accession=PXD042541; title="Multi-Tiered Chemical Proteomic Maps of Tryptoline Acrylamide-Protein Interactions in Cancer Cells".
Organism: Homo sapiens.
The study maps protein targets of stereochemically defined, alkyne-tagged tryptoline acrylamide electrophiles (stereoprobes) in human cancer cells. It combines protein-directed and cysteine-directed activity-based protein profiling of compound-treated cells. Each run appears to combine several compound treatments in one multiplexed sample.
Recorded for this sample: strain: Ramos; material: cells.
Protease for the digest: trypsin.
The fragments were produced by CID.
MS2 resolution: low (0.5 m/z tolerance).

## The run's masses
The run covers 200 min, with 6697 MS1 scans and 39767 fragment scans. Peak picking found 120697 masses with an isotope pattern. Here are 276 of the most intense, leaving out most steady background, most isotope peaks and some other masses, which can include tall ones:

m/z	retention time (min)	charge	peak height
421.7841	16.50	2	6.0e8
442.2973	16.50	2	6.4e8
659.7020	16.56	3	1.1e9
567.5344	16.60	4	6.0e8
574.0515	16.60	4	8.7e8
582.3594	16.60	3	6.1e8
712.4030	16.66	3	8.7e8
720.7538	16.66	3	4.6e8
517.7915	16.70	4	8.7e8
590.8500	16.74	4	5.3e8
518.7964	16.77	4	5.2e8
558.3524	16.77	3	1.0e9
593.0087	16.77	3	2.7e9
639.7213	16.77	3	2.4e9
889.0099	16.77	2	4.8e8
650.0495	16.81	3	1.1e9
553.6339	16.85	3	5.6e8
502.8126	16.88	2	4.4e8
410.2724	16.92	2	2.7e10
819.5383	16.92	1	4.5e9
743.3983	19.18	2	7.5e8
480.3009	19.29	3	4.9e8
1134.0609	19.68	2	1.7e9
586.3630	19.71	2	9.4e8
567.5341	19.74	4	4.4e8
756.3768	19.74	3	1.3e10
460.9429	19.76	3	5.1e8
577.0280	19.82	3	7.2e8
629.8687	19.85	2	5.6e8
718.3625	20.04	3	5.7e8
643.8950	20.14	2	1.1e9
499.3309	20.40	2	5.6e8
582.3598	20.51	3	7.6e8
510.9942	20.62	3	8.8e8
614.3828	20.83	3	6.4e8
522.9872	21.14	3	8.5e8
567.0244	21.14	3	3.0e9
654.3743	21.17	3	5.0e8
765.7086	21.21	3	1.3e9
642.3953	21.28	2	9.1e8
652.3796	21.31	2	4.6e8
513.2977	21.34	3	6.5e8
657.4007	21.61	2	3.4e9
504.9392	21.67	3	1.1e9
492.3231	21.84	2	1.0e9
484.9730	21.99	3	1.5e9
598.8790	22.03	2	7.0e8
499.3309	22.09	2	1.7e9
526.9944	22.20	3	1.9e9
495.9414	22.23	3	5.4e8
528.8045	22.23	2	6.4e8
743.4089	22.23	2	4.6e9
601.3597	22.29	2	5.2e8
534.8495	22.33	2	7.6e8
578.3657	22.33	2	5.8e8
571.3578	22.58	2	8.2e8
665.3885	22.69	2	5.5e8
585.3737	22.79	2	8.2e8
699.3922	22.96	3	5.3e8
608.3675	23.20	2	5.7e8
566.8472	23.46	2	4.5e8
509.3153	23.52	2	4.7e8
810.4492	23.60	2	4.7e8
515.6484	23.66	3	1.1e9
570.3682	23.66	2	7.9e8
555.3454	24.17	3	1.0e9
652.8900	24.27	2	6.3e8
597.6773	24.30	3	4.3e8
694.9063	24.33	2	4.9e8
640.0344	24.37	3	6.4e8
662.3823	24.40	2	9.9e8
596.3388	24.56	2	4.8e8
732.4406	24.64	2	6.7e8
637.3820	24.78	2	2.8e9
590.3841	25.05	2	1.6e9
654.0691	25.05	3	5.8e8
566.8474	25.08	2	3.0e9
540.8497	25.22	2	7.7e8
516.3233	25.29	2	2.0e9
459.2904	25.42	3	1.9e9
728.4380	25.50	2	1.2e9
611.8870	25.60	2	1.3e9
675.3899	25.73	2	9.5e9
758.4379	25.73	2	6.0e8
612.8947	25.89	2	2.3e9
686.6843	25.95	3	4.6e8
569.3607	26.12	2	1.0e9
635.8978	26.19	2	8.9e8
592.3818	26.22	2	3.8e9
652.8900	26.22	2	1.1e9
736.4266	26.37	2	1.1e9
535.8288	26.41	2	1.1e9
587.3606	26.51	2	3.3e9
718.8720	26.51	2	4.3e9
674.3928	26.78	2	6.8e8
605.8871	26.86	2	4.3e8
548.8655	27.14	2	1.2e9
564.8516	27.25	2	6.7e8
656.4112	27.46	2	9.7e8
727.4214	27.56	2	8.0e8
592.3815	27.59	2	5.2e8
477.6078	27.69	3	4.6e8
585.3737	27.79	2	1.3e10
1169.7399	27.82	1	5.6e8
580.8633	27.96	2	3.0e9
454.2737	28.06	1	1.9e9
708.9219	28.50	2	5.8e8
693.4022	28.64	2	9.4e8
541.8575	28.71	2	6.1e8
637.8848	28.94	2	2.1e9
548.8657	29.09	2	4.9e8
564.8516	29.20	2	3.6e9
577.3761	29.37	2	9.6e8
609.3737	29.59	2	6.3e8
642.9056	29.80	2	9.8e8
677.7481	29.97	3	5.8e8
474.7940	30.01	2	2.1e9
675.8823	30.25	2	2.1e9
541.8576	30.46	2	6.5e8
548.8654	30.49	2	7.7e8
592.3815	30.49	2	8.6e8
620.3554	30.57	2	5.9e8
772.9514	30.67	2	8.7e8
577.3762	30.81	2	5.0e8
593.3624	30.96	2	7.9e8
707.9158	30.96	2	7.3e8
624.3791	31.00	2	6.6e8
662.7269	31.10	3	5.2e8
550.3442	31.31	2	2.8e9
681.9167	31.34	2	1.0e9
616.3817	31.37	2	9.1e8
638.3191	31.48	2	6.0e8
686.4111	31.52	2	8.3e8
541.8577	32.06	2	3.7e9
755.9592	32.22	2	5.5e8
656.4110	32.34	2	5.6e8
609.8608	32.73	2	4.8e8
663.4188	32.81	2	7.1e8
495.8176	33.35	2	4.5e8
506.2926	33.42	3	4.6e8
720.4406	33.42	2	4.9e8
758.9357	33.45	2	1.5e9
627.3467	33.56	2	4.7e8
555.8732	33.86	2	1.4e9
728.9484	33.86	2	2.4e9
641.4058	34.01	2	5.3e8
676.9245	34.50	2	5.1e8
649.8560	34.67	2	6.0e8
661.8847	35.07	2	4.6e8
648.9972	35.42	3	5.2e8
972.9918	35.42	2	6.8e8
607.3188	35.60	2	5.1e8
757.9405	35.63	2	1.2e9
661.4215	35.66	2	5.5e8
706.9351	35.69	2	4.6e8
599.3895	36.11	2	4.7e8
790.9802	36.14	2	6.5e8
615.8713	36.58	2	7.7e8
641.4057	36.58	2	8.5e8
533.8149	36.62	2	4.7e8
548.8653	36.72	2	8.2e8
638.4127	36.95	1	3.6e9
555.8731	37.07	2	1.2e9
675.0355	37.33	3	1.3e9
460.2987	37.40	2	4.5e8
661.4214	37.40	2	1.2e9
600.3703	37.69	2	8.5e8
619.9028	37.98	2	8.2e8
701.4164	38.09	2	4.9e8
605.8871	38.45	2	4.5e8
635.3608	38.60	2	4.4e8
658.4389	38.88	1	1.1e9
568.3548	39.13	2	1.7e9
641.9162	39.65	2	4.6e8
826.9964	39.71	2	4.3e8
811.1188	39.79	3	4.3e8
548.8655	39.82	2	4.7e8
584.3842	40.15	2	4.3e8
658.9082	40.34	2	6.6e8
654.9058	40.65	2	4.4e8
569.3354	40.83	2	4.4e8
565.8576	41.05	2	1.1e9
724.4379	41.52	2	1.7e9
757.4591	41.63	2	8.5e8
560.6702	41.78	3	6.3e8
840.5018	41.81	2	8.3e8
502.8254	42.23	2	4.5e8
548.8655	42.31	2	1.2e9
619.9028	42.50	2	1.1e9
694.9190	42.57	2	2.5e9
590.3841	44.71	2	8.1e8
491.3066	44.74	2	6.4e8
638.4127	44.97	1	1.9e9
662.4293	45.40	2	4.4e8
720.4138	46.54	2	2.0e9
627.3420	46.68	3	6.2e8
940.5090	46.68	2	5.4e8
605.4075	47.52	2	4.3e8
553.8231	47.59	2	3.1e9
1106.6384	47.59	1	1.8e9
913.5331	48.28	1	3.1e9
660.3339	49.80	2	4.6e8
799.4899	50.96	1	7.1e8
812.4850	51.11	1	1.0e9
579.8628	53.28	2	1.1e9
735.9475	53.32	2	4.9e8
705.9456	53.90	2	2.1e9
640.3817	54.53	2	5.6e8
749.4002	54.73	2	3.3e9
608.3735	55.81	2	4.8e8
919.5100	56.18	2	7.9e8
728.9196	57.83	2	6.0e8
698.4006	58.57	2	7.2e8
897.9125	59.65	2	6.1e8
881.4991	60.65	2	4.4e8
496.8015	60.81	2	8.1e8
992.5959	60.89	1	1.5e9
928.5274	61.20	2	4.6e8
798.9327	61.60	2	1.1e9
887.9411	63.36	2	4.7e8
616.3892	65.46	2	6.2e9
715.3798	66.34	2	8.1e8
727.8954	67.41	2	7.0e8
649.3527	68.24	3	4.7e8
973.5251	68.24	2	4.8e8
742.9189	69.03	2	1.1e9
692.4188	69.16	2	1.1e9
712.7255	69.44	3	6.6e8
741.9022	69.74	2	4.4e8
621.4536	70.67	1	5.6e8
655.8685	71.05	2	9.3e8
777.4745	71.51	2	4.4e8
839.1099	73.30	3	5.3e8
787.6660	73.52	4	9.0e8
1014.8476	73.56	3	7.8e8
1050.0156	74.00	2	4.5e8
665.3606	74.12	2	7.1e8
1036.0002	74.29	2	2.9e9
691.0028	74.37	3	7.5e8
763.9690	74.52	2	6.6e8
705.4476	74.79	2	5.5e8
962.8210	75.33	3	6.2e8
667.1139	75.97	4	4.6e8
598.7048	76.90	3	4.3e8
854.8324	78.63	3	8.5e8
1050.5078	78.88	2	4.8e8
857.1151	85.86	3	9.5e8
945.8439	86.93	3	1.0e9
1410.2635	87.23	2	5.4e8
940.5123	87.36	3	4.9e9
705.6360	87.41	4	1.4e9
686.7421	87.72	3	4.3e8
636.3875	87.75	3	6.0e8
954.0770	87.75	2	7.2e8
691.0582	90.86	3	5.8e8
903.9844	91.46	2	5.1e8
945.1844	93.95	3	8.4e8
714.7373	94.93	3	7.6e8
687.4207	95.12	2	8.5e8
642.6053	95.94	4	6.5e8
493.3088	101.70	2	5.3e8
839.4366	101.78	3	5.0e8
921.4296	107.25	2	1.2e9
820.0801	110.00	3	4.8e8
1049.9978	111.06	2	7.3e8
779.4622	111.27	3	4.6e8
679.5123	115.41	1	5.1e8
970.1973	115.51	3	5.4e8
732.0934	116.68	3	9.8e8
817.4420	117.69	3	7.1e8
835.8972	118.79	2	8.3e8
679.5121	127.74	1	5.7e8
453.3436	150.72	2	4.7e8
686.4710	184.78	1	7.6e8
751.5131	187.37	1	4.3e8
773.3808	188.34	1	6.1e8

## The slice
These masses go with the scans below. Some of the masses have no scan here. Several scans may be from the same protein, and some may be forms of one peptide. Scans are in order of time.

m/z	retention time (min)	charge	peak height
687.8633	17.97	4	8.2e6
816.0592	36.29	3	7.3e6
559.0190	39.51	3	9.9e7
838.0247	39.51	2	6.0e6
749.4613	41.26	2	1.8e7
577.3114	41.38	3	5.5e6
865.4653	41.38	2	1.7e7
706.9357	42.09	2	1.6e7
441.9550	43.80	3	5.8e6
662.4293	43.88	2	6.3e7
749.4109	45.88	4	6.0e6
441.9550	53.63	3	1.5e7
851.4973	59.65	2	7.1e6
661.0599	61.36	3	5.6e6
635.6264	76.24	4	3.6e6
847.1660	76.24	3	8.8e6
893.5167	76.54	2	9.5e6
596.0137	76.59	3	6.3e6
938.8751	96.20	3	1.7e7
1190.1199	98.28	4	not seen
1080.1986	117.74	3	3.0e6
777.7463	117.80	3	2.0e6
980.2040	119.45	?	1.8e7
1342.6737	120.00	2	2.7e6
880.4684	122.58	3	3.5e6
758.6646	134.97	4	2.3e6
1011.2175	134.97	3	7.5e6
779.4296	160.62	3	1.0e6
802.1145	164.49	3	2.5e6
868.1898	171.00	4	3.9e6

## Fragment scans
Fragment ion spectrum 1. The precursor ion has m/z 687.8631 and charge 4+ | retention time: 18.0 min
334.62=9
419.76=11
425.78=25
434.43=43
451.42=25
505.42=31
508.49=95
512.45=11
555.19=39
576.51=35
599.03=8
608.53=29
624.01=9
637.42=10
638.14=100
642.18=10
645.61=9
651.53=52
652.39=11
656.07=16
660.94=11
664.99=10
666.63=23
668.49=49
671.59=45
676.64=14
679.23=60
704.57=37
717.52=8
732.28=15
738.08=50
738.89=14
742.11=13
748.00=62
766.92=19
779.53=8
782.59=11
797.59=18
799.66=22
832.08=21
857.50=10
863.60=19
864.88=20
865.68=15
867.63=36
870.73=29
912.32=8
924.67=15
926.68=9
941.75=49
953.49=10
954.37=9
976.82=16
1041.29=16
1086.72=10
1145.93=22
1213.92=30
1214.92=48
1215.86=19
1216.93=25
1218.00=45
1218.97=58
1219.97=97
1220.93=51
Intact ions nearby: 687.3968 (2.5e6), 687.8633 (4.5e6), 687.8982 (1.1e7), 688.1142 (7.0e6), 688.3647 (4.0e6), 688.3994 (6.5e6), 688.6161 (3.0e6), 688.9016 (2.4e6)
Fragment matches: y1 = 451.42, y2 = 508.49, b9 3+ or b2 = 555.19, b6 2+ = 638.14, b11 3+ or y3-NH3 = 651.53, y3 = 668.49, y13 3+ = 732.28, y9 2+ = 738.08, b13 3+ = 748.00, y4-H2O = 779.53, y4 = 797.59, b9 2+ = 832.08, b10 2+ = 912.32, y5 = 926.68, b11 2+ = 976.82, b12 2+ = 1041.29, y6 = 1086.72
Match: [+304.2071]-IHTGEK[+304.2071]PYQC[+57.0215]EEC[+57.0215]GK[+304.2071]
Certainty: 0.95
Also possible: n/a
Source protein: Isoform 6 of Zinc finger protein 195 (ZNF195, O14628-6) (or a close relative)

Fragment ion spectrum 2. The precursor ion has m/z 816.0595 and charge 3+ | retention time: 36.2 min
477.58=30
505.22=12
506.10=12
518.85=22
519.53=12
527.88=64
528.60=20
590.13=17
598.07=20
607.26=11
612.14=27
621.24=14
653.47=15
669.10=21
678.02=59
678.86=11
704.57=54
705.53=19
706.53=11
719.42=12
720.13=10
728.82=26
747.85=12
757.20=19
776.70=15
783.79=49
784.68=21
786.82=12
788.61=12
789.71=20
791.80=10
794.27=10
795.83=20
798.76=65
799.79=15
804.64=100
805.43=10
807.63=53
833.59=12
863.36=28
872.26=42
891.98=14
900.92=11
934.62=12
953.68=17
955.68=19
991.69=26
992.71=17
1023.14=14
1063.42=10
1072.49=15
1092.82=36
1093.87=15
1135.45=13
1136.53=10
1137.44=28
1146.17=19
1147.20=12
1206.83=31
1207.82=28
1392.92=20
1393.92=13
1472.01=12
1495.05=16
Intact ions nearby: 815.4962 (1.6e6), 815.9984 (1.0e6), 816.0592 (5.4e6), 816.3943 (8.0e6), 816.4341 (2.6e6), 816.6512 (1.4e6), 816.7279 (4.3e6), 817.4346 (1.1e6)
Fragment matches: b6 2+ = 477.58, b7 2+ = 527.88, b8 2+ = 621.24, b4 = 653.47, b9-H2O 2+ = 669.10, b9 2+ = 678.02, y6 = 704.57, y6 isotope = 705.53, b10 2+ = 728.82, y13 2+ = 747.85, b11 2+ = 757.20, a5 = 788.61, b12-H2O 2+ = 798.76, b12 2+ = 807.63, y7 = 833.59, b13 2+ = 872.26, y8 = 934.62, b6 = 953.68, y9 = 991.69, y9 isotope = 992.71, b17-H2O 2+ = 1063.42, b17 2+ = 1072.49, y10 = 1092.82, y10 isotope = 1093.87, y11 = 1206.83, y11 isotope = 1207.82, y12 = 1392.92, y12 isotope = 1393.92
Match: [+304.2071]-SSSSYHTWNTGTEGPFVER
Certainty: 0.98
Also possible: n/a
Source protein: Gem-associated protein 5 (GEMIN5, Q8TEQ6)

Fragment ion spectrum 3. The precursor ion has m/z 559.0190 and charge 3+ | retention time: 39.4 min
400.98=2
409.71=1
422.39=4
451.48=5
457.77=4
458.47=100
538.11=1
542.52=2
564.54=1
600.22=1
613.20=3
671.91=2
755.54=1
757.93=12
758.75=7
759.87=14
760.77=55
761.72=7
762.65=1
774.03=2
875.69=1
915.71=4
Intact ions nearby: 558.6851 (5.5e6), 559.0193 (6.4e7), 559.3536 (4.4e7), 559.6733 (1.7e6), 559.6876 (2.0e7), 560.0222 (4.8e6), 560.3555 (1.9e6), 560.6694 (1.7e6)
Fragment matches: y1 = 451.48, b5 2+ = 458.47, b8 2+ = 613.20, y4 = 760.77, y4 isotope = 761.72, y5 = 875.69, b5 = 915.71
Match: [+304.2071]-LRPEDPVLK[+304.2071]
Certainty: 0.99
Also possible: n/a
Source protein: Gem-associated protein 5 (GEMIN5, Q8TEQ6)

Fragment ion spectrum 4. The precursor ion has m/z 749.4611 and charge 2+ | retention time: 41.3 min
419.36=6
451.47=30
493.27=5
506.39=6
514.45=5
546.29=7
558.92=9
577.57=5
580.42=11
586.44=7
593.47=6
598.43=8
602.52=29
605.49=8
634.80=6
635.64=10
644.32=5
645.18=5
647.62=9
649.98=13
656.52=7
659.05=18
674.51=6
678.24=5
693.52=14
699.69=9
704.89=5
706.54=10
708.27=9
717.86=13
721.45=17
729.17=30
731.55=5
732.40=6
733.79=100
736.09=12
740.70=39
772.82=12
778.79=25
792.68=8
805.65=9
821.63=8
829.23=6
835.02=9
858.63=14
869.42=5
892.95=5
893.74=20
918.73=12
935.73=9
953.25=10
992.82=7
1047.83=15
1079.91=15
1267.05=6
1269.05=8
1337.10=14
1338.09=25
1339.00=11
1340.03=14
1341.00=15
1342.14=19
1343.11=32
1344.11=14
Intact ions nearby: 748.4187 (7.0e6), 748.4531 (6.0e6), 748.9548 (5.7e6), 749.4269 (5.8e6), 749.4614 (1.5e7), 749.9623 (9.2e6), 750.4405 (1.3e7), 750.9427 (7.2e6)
Fragment matches: b1 = 419.36, y1 = 451.47, b2 = 506.39, a3 = 577.57, y2 = 580.42, b3 = 605.49, y3 = 693.52, b4 = 706.54, parent-H2O 2+ = 740.70, y4 = 792.68, b5 = 805.65, y5 = 893.74, b6 = 918.73, y6 = 992.82, b7 = 1047.83, y7 = 1079.91
Match: [+304.2071]-NSVTVLEK[+304.2071]
Certainty: 0.99
Also possible: n/a
Source protein: HAUS augmin-like complex subunit 6 (HAUS6, Q7Z4H7)

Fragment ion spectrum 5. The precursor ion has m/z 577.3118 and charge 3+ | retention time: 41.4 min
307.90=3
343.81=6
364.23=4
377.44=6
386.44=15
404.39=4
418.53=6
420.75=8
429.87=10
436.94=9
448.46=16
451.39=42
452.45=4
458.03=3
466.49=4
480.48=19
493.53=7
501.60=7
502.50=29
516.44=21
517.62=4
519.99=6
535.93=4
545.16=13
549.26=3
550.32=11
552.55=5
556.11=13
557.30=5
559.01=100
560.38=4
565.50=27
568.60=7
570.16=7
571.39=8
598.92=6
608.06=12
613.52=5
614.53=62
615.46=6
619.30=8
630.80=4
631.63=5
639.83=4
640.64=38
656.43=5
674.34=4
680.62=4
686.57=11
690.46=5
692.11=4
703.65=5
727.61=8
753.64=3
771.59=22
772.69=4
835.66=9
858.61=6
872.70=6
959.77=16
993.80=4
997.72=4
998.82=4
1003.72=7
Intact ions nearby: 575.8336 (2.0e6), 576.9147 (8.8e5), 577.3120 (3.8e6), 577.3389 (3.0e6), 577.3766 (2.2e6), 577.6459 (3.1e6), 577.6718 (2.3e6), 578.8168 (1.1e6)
Fragment matches: y7 2+ = 386.44, b1 = 404.39, y8 2+ = 429.87, b7 2+ = 436.94, b8 2+ = 480.48, y4 = 516.44, y4 isotope = 517.62, b11 2+ = 608.06, b5 = 686.57, y7 = 771.59, y7 isotope = 772.69, y8 = 858.61, b7 = 872.70, b8 = 959.77
Match: [+304.2071]-VGPGAGESPGTPPFR
Certainty: 0.99
Also possible: n/a
Source protein: Gem-associated protein 5 (GEMIN5, Q8TEQ6)

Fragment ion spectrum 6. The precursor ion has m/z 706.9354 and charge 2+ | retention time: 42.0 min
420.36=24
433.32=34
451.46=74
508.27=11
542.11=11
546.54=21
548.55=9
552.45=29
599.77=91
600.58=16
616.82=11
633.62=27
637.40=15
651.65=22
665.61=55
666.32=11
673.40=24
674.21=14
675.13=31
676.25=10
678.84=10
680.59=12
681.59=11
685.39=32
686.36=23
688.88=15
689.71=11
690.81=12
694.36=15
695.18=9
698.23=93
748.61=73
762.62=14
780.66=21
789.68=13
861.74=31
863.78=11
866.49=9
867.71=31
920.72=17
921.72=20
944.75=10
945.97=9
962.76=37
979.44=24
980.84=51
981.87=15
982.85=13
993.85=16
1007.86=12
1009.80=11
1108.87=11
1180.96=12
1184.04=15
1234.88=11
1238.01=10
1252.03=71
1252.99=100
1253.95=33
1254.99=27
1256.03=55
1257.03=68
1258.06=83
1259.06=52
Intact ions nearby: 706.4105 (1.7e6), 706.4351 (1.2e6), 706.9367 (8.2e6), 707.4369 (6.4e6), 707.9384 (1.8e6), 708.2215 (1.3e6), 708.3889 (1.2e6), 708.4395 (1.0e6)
Fragment matches: b1 = 433.32, y1 = 451.46, b2 = 546.54, y2 = 552.45, b3 = 633.62, y3 = 665.61, parent-H2O 2+ = 698.23, b4 = 748.61, y4-H2O = 762.62, y4 = 780.66, b5 = 861.74, y5 = 867.71, b6-H2O = 944.75, b6 = 962.76, y6 = 980.84, y6 isotope = 981.87
Match: [+304.2071]-QLSDLTK[+304.2071]
Certainty: 0.98
Also possible: n/a
Source protein: Isoform 6 of Zinc finger protein 195 (ZNF195, O14628-6) (or a close relative)

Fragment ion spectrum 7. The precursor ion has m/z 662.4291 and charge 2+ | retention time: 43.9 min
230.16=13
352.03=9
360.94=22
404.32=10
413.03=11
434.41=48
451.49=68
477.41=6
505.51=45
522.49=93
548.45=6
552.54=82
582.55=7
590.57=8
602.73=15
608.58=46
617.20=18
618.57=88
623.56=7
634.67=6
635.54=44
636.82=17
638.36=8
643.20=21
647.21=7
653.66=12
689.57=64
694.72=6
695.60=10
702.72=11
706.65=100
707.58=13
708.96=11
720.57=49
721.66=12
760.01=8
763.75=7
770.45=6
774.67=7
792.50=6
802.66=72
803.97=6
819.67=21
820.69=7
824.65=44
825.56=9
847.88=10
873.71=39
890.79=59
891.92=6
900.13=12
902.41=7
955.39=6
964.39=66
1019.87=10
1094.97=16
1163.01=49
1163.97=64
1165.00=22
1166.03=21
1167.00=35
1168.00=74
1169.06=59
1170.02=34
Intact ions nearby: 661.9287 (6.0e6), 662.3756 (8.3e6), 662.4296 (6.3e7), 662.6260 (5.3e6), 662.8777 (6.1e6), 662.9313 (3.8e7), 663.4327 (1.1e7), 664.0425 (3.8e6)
Fragment matches: b1 = 434.41, y1 = 451.49, a2 = 477.41, b2 = 505.51, y2 = 522.49, a3 = 590.57, b3 = 618.57, y3 = 635.54, parent-H2O 2+ = 653.66, b4 = 689.57, y4 = 706.65, y4 isotope = 707.58, a5 = 774.67, b5 = 802.66, y5 = 819.67, y5 isotope = 820.69, b6 = 873.71, y6 = 890.79, y6 isotope = 891.92
Match: [+304.2071]-EAIAIAK[+304.2071]
Certainty: 0.99
Also possible: n/a
Source protein: Gem-associated protein 5 (GEMIN5, Q8TEQ6)

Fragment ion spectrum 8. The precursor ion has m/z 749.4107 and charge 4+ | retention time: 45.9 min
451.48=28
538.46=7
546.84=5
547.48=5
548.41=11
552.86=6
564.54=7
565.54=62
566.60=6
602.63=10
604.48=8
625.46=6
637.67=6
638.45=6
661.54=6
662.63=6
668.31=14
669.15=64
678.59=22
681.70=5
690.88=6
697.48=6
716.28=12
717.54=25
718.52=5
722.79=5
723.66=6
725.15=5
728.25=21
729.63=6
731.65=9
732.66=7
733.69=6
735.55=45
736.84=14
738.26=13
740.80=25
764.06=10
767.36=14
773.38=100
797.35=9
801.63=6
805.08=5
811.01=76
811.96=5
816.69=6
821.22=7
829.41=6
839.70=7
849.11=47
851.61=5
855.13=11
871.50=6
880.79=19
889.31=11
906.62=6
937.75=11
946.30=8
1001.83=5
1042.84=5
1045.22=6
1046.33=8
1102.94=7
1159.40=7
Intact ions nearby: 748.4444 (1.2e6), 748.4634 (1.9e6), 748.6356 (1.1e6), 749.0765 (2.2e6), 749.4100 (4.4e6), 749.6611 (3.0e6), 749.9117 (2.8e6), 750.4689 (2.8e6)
Fragment matches: y1 = 451.48, y2-NH3 = 548.41, y2 = 565.54, y2 isotope = 566.60, b8 2+ = 604.48, y3-NH3 = 661.54, b15 3+ = 668.31, b9 2+ = 669.15, y3 = 678.59, b10 2+ = 717.54, b17 3+ = 735.55, b18 3+ = 773.38, b19 3+ = 811.01, b12 2+ = 816.69, b20 3+ = 849.11, b13 2+ = 880.79, y5 = 906.62, b14 2+ = 937.75, b15 2+ = 1001.83, b16 2+ = 1045.22, b18 2+ = 1159.40
Match: [+304.2071]-HVLTSHIDEPPTQNQSDLLNK[+304.2071]
Certainty: 0.99
Also possible: n/a
Source protein: HAUS augmin-like complex subunit 6 (HAUS6, Q7Z4H7)

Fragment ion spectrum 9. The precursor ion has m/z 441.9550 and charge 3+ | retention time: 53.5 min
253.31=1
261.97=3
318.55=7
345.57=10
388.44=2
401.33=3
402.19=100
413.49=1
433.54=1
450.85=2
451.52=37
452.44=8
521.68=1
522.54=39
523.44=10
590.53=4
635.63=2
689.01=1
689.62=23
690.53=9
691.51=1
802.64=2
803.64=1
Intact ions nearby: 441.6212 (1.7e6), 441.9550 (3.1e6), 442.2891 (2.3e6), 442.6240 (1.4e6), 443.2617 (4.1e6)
Fragment matches: y2 2+ = 261.97, y3 2+ = 318.55, b4 2+ = 345.57, b5 2+ = 402.19, y1 = 451.52, y1 isotope = 452.44, y2 = 522.54, y2 isotope = 523.44, b3 = 590.53, y3 = 635.63, b4 = 689.62, b4 isotope = 690.53, b5 = 802.64, b5 isotope = 803.64
Match: [+304.2071]-AVDVLAK[+304.2071]
Certainty: 0.40
Also possible: [+304.2071]-EAIAIAK[+304.2071] - 0.15; [+304.2071]-GDIVIAK[+304.2071] - 0.10
The evidence is split between these peptides.
Source protein: Monofunctional C1-tetrahydrofolate synthase, mitochondrial (MTHFD1L, Q6UB35), if the peptide is right

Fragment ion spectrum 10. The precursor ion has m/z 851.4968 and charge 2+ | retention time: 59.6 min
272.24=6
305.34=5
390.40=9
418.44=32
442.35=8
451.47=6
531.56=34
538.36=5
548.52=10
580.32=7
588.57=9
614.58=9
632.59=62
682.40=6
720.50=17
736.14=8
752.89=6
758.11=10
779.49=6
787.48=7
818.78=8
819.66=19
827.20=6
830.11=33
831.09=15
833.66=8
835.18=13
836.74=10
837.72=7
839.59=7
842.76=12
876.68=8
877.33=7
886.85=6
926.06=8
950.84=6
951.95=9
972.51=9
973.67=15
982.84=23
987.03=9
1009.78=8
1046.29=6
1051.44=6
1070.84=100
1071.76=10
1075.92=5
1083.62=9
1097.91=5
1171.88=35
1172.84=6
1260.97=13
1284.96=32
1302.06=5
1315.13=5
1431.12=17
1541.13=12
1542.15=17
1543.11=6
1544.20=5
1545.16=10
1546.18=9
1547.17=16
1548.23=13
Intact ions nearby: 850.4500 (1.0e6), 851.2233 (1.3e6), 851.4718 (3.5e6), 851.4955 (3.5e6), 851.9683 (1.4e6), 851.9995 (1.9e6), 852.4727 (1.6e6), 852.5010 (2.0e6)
Fragment matches: a1 or y7 2+ = 390.40, b1 = 418.44, b2 = 531.56, b3-H2O = 614.58, b3 = 632.59, y6 = 682.40, y7 = 779.49, parent-H2O 2+ = 842.76, y8 = 876.68, y9 = 973.67, y10 = 1070.84, y10 isotope = 1071.76, y11 = 1171.88, y11 isotope = 1172.84, y12 = 1284.96, b10 = 1302.06
Match: [+304.2071]-LITPPPPPPSPER
Certainty: 0.99
Also possible: n/a
Source protein: Proline-rich protein 11 (PRR11, Q96HE9)

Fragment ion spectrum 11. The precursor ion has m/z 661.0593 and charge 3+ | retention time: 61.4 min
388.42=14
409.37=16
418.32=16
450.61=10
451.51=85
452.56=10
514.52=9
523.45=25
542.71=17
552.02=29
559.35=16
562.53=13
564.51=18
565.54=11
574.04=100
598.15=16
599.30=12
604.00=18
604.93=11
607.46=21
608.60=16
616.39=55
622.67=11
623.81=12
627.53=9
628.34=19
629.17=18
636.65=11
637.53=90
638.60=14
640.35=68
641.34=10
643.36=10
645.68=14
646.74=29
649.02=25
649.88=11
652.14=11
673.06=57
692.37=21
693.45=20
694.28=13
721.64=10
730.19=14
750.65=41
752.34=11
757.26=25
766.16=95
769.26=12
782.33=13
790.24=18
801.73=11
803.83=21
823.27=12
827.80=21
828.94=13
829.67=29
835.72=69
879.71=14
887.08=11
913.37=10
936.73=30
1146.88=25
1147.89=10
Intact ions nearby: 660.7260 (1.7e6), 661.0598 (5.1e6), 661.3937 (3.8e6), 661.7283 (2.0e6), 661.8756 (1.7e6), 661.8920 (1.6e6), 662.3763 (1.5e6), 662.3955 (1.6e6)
Fragment matches: y1 = 451.51, y1 isotope = 452.56, b7 2+ = 523.45, b8 2+ = 552.02, y7 2+ = 574.04, b9 2+ = 616.39, y2 = 637.53, y2 isotope = 638.60, b10 2+ = 673.06, y3 = 750.65, b11-H2O 2+ = 757.26, b11 2+ = 766.16, y8 2+ = 790.24, b5 = 835.72, y4 = 879.71, y5 = 936.73, y7 = 1146.88, y7 isotope = 1147.89
Match: TATEK[+304.2071]PLGELWK[+304.2071]
Certainty: 0.99
Also possible: n/a
Source protein: Thymidylate kinase (DTYMK, P23919)

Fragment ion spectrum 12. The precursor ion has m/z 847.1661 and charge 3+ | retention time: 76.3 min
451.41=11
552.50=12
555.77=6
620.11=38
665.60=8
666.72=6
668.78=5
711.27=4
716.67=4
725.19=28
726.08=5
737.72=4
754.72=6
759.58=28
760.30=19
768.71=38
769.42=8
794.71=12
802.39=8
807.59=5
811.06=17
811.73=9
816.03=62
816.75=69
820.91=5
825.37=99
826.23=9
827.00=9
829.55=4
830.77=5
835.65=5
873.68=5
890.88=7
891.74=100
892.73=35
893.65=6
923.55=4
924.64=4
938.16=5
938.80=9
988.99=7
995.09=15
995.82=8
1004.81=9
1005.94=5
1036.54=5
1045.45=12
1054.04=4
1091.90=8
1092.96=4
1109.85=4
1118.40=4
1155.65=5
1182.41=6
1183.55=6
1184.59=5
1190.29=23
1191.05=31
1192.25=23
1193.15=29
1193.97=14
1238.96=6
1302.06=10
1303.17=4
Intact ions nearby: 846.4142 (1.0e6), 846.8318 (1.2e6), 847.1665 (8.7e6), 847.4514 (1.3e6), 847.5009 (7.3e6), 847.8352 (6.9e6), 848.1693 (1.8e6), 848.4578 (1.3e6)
Fragment matches: y1 = 451.41, y2 = 552.50, b5 2+ = 620.11, y3 = 665.60, b7 2+ = 725.19, b8-H2O 2+ = 759.58, b8 2+ = 768.71, y4 = 794.71, b9 2+ = 825.37, y5 = 891.74, y5 isotope = 892.73, b11 2+ = 938.16, b3 = 995.82, y6 = 1004.81, y6 isotope = 1005.94, b13 2+ = 1045.45, y13 2+ = 1054.04, b4 = 1109.85, b5 = 1238.96, y9 = 1302.06, y9 isotope = 1303.17
Match: [+304.2071]-EEK[+304.2071]NEPLSLPELTK[+304.2071]
Certainty: 0.99
Also possible: n/a
Source protein: Gem-associated protein 5 (GEMIN5, Q8TEQ6)

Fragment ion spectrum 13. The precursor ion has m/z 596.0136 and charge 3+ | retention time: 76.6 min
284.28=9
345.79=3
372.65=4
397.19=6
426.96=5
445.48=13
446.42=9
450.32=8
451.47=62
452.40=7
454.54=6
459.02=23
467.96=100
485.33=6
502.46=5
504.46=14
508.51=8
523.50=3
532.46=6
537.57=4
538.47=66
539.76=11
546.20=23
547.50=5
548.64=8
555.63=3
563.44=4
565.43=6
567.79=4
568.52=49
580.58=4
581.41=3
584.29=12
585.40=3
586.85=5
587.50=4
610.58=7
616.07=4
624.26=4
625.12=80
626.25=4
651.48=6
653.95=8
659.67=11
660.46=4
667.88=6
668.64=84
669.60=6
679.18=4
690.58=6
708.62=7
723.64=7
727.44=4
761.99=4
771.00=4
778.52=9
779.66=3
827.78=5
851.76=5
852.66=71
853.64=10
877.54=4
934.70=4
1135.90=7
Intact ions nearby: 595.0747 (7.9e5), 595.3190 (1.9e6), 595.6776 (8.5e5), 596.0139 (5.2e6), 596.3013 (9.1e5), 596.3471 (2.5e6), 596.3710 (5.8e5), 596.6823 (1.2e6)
Fragment matches: b5 2+ = 426.96, b2-H2O = 445.48, y1 = 451.47, y1 isotope = 452.40, y6-H2O 2+ = 459.02, y6 2+ = 467.96, y7 2+ = 532.46, y2 = 538.47, b7 2+ = 539.76, b8 2+ = 568.52, b3 = 610.58, b9 2+ = 625.12, y3 = 651.48, b10-H2O 2+ = 659.67, b10 2+ = 668.64, y4-H2O = 690.58, y4 = 708.62, b4 = 723.64, b5 = 852.66, b5 isotope = 853.64, y6 = 934.70
Match: [+304.2071]-SAFLEPEGLSK[+304.2071]
Certainty: 0.99
Also possible: n/a
Source protein: Germinal-center associated nuclear protein (MCM3AP, O60318)

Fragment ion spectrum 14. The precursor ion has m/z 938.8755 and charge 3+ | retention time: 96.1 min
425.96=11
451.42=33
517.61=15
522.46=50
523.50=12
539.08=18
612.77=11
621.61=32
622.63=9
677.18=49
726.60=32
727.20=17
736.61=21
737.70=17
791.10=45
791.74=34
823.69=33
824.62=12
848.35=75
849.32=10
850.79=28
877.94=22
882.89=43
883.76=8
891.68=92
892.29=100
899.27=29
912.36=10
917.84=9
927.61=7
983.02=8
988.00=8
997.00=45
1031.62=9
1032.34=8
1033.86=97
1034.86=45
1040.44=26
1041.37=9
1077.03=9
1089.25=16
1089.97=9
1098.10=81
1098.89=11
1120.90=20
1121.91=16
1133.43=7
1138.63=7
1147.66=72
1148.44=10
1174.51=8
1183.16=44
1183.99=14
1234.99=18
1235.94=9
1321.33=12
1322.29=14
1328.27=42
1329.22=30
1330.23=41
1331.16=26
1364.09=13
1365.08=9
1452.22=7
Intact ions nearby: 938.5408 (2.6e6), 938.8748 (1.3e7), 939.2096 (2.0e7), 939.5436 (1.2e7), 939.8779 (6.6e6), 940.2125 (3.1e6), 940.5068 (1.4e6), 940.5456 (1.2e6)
Fragment matches: b2 2+ = 425.96, y1 = 451.42, y7 2+ = 517.61, y2 = 522.46, y2 isotope = 523.50, b4 2+ = 539.08, b5 2+ = 612.77, y3 = 621.61, y3 isotope = 622.63, b6 2+ = 677.18, b7 2+ = 726.60, y4 = 736.61, b8 2+ = 791.10, y5 = 823.69, y5 isotope = 824.62, b9 2+ = 848.35, b2 = 850.79, b10-H2O 2+ = 882.89, b10 2+ = 891.68, y15 2+ = 983.02, b12-H2O 2+ = 988.00, b12 2+ = 997.00, y7 = 1033.86, y7 isotope = 1034.86, b13 2+ = 1040.44, b4 = 1077.03, y8 = 1120.90, y8 isotope = 1121.91, y9 = 1234.99, y9 isotope = 1235.94, y10 = 1364.09, y10 isotope = 1365.08, b7 = 1452.22
Match: [+304.2071]-K[+304.2071]IPEFEVENSPLSDVAK[+304.2071]
Certainty: 0.99
Also possible: n/a
Source protein: HAUS augmin-like complex subunit 6 (HAUS6, Q7Z4H7)

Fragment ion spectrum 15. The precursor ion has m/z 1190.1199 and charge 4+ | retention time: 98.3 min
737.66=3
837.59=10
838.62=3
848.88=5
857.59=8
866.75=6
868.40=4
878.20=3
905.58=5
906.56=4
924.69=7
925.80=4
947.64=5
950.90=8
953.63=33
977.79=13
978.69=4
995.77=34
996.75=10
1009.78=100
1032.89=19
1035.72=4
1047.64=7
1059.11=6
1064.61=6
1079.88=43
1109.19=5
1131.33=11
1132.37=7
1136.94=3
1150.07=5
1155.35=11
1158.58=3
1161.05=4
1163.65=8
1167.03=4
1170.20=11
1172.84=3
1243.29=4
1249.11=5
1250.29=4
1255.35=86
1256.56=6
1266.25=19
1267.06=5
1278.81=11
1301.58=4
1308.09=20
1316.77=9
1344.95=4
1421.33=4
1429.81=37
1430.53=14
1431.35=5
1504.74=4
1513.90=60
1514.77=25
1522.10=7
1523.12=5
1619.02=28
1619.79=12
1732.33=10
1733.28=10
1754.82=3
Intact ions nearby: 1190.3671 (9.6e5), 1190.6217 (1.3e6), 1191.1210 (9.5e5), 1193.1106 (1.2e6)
Fragment matches: none made
Match: unknown

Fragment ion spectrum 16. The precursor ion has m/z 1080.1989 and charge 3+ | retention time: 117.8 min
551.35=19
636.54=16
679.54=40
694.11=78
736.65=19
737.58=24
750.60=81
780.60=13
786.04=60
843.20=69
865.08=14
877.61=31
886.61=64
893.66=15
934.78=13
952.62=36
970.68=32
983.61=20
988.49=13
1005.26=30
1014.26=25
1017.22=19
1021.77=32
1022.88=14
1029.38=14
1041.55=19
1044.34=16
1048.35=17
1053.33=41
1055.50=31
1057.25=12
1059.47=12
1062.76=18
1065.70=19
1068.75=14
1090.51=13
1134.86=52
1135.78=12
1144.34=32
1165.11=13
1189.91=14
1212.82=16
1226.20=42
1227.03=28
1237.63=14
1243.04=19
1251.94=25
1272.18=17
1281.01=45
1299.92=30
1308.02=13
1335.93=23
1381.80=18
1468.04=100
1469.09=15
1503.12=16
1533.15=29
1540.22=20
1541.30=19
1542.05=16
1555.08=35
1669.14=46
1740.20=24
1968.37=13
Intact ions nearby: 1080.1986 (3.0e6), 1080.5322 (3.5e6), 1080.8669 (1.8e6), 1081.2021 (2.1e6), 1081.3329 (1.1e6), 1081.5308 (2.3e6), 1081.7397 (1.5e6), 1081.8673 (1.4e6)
Fragment matches: y5 = 551.35, b10 2+ = 636.54, b4 = 679.54, b11 2+ = 694.11, y7 = 737.58, b12 2+ = 750.60, b5 = 780.60, b13 2+ = 786.04, b14 2+ = 843.20, b15 2+ = 886.61, b6 = 893.66, y9 = 952.62, b17 2+ = 970.68, b18-H2O 2+ = 1005.26, b18 2+ = 1014.26, b8 = 1021.77, b8 isotope = 1022.88, y20-H2O 2+ = 1044.34, y20 2+ = 1053.33, y10 = 1065.70, b9 = 1134.86, b9 isotope = 1135.78, b20 2+ = 1144.34, y11 = 1212.82, b22-H2O 2+ = 1243.04, b22 2+ = 1251.94, y25 2+ = 1281.01, y12 = 1299.92, b24-H2O 2+ = 1335.93, y27 2+ = 1381.80, y14 = 1468.04, y14 isotope = 1469.09, b28 2+ = 1533.15, y15 = 1555.08, y16 = 1669.14, y17 = 1740.20, y19 = 1968.37
Match: [+304.2071]-GDSDTLGALHDLANSPASFLSQSVSSSDR
Certainty: 0.99
Also possible: n/a
Source protein: HAUS augmin-like complex subunit 6 (HAUS6, Q7Z4H7)

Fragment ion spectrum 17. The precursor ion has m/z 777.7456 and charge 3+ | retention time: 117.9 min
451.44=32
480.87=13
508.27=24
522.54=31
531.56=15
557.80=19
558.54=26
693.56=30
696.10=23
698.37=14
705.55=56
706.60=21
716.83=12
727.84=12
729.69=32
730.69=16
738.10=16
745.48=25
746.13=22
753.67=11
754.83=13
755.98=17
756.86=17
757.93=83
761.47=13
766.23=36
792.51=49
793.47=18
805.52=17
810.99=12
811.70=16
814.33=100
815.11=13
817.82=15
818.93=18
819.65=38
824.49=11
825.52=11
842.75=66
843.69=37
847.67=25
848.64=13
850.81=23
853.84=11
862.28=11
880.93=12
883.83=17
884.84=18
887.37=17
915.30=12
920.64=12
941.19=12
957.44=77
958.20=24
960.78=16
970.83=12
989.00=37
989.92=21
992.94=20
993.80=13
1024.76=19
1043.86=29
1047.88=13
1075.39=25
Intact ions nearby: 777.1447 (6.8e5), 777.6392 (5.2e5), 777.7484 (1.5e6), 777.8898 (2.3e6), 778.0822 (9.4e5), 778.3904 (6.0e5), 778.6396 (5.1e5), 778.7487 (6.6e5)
Fragment matches: y6 = 705.55, b4 = 729.69, b4 isotope = 730.69, y13 2+ = 745.48, y7 = 792.51, y7 isotope = 793.47, b12 2+ = 814.33, b5 = 842.75, b5 isotope = 843.69, y8 = 920.64, y17 2+ = 957.44, b15 2+ = 970.83
Match: [+304.2071]-LVLVLPDVEEQSPESC[+57.0215]GR
Certainty: 0.90
Also possible: n/a
Source protein: Germinal-center associated nuclear protein (MCM3AP, O60318)

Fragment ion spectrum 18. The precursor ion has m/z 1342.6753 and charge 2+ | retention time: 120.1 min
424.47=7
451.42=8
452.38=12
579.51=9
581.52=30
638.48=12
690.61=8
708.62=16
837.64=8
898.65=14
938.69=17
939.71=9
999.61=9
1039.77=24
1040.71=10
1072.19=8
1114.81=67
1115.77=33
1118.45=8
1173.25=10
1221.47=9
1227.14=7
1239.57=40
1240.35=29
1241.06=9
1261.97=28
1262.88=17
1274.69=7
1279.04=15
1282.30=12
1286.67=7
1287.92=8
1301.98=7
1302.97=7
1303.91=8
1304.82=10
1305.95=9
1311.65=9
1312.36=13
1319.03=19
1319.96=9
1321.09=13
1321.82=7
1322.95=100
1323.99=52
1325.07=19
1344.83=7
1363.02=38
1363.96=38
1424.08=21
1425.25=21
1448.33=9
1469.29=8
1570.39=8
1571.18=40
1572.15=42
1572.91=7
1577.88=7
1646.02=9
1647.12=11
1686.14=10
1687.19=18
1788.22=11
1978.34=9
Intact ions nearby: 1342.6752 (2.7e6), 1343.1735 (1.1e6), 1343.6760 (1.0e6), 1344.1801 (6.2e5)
Fragment matches: a1 = 424.47, y1 = 451.42, b1 = 452.38, y2 = 579.51, b2 = 581.52, b3 = 638.48, y3-H2O = 690.61, y3 = 708.62, y4 = 837.64, b5 = 898.65, y5 = 938.69, y5 isotope = 939.71, b6 = 999.61, y6 = 1039.77, y6 isotope = 1040.71, b7 = 1114.81, b7 isotope = 1115.77, b8 = 1261.97, b8 isotope = 1262.88, y8 = 1322.95, y8 isotope = 1323.99, b9-H2O = 1344.83, b9 = 1363.02, b9 isotope = 1363.96, y9 = 1424.08, y9 isotope = 1425.25, y10 = 1571.18, y10 isotope = 1572.15, b11 = 1646.02, b11 isotope = 1647.12, y11 = 1686.14
Match: [+304.2071]-FEGPYTDFTPWTTEEQK[+304.2071]
Certainty: 0.99
Also possible: n/a
Source protein: DnaJ homolog subfamily C member 2 (DNAJC2, Q99543)

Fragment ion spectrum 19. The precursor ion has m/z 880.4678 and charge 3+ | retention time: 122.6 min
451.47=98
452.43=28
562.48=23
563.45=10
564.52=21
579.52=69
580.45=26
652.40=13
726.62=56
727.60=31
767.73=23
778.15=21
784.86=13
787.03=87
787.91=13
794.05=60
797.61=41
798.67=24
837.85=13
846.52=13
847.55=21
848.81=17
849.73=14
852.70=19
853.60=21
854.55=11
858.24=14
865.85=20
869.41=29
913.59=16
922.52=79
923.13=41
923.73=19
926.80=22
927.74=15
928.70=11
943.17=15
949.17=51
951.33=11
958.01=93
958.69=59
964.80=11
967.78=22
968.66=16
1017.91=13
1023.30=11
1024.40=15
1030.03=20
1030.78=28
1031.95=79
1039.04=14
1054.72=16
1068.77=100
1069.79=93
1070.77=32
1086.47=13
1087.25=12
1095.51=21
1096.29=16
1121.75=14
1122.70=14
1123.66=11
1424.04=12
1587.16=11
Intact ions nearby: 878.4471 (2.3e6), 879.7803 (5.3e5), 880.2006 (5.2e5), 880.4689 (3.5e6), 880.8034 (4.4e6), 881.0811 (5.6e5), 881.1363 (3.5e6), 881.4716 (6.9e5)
Fragment matches: y1 = 451.47, y1 isotope = 452.43, y2-NH3 = 562.48, y2-NH3 isotope = 563.45, y2 = 579.52, y2 isotope = 580.45, y3 = 726.62, y3 isotope = 727.60, y4 = 797.61, y4 isotope = 798.67, b12-H2O 2+ = 848.81, b5 = 852.70, y5 = 926.80, y5 isotope = 927.74, y13 2+ = 951.33, b6 = 967.78, b6 isotope = 968.66, y6 = 1054.72, b7 = 1068.77, b16 2+ = 1095.51
Match: [+304.2071]-SIFSLDTPEQYQEAFQK[+304.2071]
Certainty: 0.99
Also possible: n/a
Source protein: Gem-associated protein 5 (GEMIN5, Q8TEQ6)

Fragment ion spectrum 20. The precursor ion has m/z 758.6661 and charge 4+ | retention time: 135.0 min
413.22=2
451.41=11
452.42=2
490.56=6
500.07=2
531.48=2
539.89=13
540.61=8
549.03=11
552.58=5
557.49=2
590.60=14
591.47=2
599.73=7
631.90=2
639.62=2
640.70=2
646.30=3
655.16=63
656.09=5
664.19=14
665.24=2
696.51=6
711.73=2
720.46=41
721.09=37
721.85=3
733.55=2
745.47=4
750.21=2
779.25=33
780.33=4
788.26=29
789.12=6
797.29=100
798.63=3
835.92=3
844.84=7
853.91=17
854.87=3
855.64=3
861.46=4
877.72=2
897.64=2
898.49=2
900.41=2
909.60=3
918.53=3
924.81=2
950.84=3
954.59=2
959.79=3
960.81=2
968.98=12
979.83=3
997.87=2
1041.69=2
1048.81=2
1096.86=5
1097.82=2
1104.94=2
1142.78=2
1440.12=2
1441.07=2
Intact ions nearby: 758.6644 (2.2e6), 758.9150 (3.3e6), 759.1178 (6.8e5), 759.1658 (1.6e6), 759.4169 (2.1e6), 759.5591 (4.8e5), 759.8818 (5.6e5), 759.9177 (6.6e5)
Fragment matches: y1 = 451.41, y1 isotope = 452.42, b7 2+ = 549.03, y2 = 552.58, a3 = 590.60, y3 = 639.62, b9 2+ = 664.19, y4 = 696.51, b10 2+ = 720.46, y12-H2O 2+ = 788.26, y12 2+ = 797.29, y13 2+ = 853.91, y15 2+ = 968.98, b6 = 997.87, b7 = 1096.86, b7 isotope = 1097.82, b17 2+ = 1104.94
Match: [+304.2071]-LISDYTVTEIPDTINDLQGSTK[+304.2071]
Certainty: 0.99
Also possible: n/a
Source protein: Germinal-center associated nuclear protein (MCM3AP, O60318)

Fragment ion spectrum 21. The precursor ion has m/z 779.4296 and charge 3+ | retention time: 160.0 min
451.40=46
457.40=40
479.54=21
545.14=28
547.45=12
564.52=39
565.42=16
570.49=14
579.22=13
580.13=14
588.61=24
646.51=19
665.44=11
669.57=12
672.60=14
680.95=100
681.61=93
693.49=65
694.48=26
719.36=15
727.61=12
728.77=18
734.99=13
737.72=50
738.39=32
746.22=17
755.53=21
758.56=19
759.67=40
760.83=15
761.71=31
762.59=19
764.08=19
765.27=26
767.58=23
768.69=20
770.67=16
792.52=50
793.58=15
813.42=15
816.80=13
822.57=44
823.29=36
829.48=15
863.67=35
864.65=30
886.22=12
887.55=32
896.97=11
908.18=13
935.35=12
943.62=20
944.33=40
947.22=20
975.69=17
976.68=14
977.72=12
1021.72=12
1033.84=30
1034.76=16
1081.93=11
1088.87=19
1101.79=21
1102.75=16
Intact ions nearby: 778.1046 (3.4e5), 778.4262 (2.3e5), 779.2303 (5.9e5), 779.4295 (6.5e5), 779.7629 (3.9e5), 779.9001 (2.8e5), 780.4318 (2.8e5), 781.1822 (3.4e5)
Fragment matches: y3 = 451.40, b2 or y4-NH3 = 547.45, y4 = 564.52, y4 isotope = 565.42, b3 = 646.51, b10 2+ = 680.95, y5 = 693.49, y5 isotope = 694.48, b11-H2O 2+ = 728.77, b11 2+ = 737.72, y13 2+ = 746.22, b4 = 759.67, b4 isotope = 760.83, y6 = 792.52, y6 isotope = 793.58, b13 2+ = 822.57, y7 = 863.67, b6 = 975.69, y8 = 976.68, b17 2+ = 1081.93, b7 = 1088.87
Match: [+304.2071]-ELVLSELSQGLAVELM[+15.9949]ER
Certainty: 0.99
Also possible: n/a
Source protein: Germinal-center associated nuclear protein (MCM3AP, O60318)

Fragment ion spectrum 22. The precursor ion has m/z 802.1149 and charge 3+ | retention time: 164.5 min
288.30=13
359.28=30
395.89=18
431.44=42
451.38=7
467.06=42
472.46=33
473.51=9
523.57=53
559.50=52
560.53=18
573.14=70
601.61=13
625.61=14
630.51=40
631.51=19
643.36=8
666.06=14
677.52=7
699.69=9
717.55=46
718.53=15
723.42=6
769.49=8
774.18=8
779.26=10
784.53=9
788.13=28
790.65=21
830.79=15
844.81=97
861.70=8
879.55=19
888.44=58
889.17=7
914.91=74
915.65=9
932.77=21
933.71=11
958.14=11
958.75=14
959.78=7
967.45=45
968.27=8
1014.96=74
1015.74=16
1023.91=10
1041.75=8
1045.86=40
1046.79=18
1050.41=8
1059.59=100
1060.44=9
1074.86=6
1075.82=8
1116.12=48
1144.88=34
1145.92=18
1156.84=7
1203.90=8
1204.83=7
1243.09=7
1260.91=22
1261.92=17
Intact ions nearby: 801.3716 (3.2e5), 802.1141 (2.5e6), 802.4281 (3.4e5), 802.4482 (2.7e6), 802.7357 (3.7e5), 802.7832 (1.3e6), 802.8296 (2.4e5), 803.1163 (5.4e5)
Fragment matches: y2 = 288.30, y3 or y7 2+ = 359.28, b5 2+ = 395.89, b6 2+ = 431.44, b7 2+ = 467.06, y4 = 472.46, y4 isotope = 473.51, b8 2+ = 523.57, y5 = 559.50, y5 isotope = 560.53, b9 2+ = 573.14, b10 2+ = 601.61, y6 = 630.51, y6 isotope = 631.51, b11 2+ = 666.06, b4 = 677.52, y7 = 717.55, y7 isotope = 718.53, b12 2+ = 723.42, b13-H2O 2+ = 779.26, b13 2+ = 788.13, b5 = 790.65, y8 = 830.79, b14 2+ = 844.81, b6 = 861.70, b15 2+ = 888.44, b16-H2O 2+ = 914.91, b7 = 932.77, b7 isotope = 933.71, b17-H2O 2+ = 958.14, b17 2+ = 967.45, b18-H2O 2+ = 1014.96, b18 2+ = 1023.91, b8 = 1045.86, b8 isotope = 1046.79, b19-H2O 2+ = 1050.41, y10 = 1074.86, b9 = 1144.88, b9 isotope = 1145.92, y11 = 1203.90, y11 isotope = 1204.83, y12 = 1260.91, y12 isotope = 1261.92
Match: [+304.2071]-TAAELAAIVGEDELSASLALR
Certainty: 0.99
Also possible: n/a
Source protein: Gem-associated protein 5 (GEMIN5, Q8TEQ6)

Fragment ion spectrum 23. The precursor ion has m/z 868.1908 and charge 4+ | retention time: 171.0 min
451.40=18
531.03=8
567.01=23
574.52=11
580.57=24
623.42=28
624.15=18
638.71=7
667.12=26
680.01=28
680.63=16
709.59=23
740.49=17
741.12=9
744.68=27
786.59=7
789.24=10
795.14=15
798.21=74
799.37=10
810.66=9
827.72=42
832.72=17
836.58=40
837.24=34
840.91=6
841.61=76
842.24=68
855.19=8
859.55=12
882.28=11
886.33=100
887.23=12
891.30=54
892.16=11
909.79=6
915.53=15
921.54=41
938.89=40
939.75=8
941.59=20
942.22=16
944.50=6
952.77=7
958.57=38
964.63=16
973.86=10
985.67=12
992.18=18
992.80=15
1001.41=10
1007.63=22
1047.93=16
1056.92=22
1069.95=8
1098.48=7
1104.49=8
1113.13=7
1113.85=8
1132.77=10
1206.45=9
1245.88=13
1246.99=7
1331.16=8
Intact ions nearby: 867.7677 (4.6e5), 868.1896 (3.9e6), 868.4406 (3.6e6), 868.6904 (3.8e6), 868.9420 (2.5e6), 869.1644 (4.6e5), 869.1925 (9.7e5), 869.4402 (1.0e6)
Fragment matches: y1 = 451.40, y6 2+ = 531.03, y7 2+ = 574.52, y2 = 580.57, y8 2+ = 638.71, y9 2+ = 667.12, y3 = 709.59, y10 2+ = 740.49, y11 2+ = 798.21, y4 = 810.66, b12-H2O 2+ = 836.58, y12 2+ = 841.61, b13-H2O 2+ = 886.33, y13 2+ = 891.30, b14 2+ = 938.89, y14 2+ = 941.59, b6 = 985.67, y15 2+ = 992.18, y16 2+ = 1056.92, b16 2+ = 1069.95, b17 2+ = 1098.48, y17 2+ = 1113.13, b7 = 1132.77, b8 = 1245.88, b8 isotope = 1246.99
Match: [+304.2071]-EFSMADFLLETTVSDFGQSHLTEEK[+304.2071]
Certainty: 0.99
Also possible: n/a
Source protein: HAUS augmin-like complex subunit 6 (HAUS6, Q7Z4H7)

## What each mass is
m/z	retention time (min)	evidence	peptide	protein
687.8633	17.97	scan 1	[+304.2071]-IHTGEK[+304.2071]PYQC[+57.0215]EEC[+57.0215]GK[+304.2071]	ZNF195 (or a close relative)
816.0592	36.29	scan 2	[+304.2071]-SSSSYHTWNTGTEGPFVER	GEMIN5
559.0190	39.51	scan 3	[+304.2071]-LRPEDPVLK[+304.2071]	GEMIN5
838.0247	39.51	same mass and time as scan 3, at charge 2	[+304.2071]-LRPEDPVLK[+304.2071]	GEMIN5
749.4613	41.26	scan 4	[+304.2071]-NSVTVLEK[+304.2071]	HAUS6
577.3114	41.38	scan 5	[+304.2071]-VGPGAGESPGTPPFR	GEMIN5
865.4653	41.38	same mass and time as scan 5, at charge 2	[+304.2071]-VGPGAGESPGTPPFR	GEMIN5
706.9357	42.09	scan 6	[+304.2071]-QLSDLTK[+304.2071]	ZNF195 (or a close relative)
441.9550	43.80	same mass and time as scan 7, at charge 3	[+304.2071]-EAIAIAK[+304.2071]	GEMIN5
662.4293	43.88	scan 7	[+304.2071]-EAIAIAK[+304.2071]	GEMIN5
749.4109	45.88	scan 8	[+304.2071]-HVLTSHIDEPPTQNQSDLLNK[+304.2071]	HAUS6
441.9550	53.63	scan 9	[+304.2071]-AVDVLAK[+304.2071] (only a guess)	MTHFD1L, if the peptide is right
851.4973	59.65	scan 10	[+304.2071]-LITPPPPPPSPER	PRR11
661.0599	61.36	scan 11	TATEK[+304.2071]PLGELWK[+304.2071]	DTYMK
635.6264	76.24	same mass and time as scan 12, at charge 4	[+304.2071]-EEK[+304.2071]NEPLSLPELTK[+304.2071]	GEMIN5
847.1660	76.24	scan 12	[+304.2071]-EEK[+304.2071]NEPLSLPELTK[+304.2071]	GEMIN5
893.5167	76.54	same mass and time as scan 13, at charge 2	[+304.2071]-SAFLEPEGLSK[+304.2071]	MCM3AP
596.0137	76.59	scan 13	[+304.2071]-SAFLEPEGLSK[+304.2071]	MCM3AP
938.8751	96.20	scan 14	[+304.2071]-K[+304.2071]IPEFEVENSPLSDVAK[+304.2071]	HAUS6
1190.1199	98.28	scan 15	unknown	-
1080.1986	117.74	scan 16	[+304.2071]-GDSDTLGALHDLANSPASFLSQSVSSSDR	HAUS6
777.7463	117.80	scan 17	[+304.2071]-LVLVLPDVEEQSPESC[+57.0215]GR	MCM3AP
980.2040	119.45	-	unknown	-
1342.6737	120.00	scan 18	[+304.2071]-FEGPYTDFTPWTTEEQK[+304.2071]	DNAJC2
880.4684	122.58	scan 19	[+304.2071]-SIFSLDTPEQYQEAFQK[+304.2071]	GEMIN5
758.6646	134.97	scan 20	[+304.2071]-LISDYTVTEIPDTINDLQGSTK[+304.2071]	MCM3AP
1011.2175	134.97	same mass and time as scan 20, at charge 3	[+304.2071]-LISDYTVTEIPDTINDLQGSTK[+304.2071]	MCM3AP
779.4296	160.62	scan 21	[+304.2071]-ELVLSELSQGLAVELM[+15.9949]ER	MCM3AP
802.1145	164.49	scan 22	[+304.2071]-TAAELAAIVGEDELSASLALR	GEMIN5
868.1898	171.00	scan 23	[+304.2071]-EFSMADFLLETTVSDFGQSHLTEEK[+304.2071]	HAUS6

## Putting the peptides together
- Scans 1 and 6: 2 peptides of Isoform 6 of Zinc finger protein 195 (ZNF195, O14628-6). These scans cover residues 440-454 and 486-492 of its 610 residues. Each could also come from a close relative.
- Scans 2, 3, 5, 7, 12, 19 and 22: 7 peptides of Gem-associated protein 5 (GEMIN5, Q8TEQ6). These scans cover residues 41-55, 1006-1012, 1015-1023, 1070-1090, 1141-1159, 1166-1182 and 1423-1436 of its 1508 residues.
- Scans 4, 8, 14, 16 and 23: 5 peptides of HAUS augmin-like complex subunit 6 (HAUS6, Q7Z4H7). These scans cover residues 445-481, 498-514, 633-657 and 669-689 of its 955 residues.
- Scans 13, 17, 20 and 21: 4 peptides of Germinal-center associated nuclear protein (MCM3AP, O60318). These scans cover residues 937-947, 1162-1179, 1362-1379 and 1528-1549 of its 1980 residues.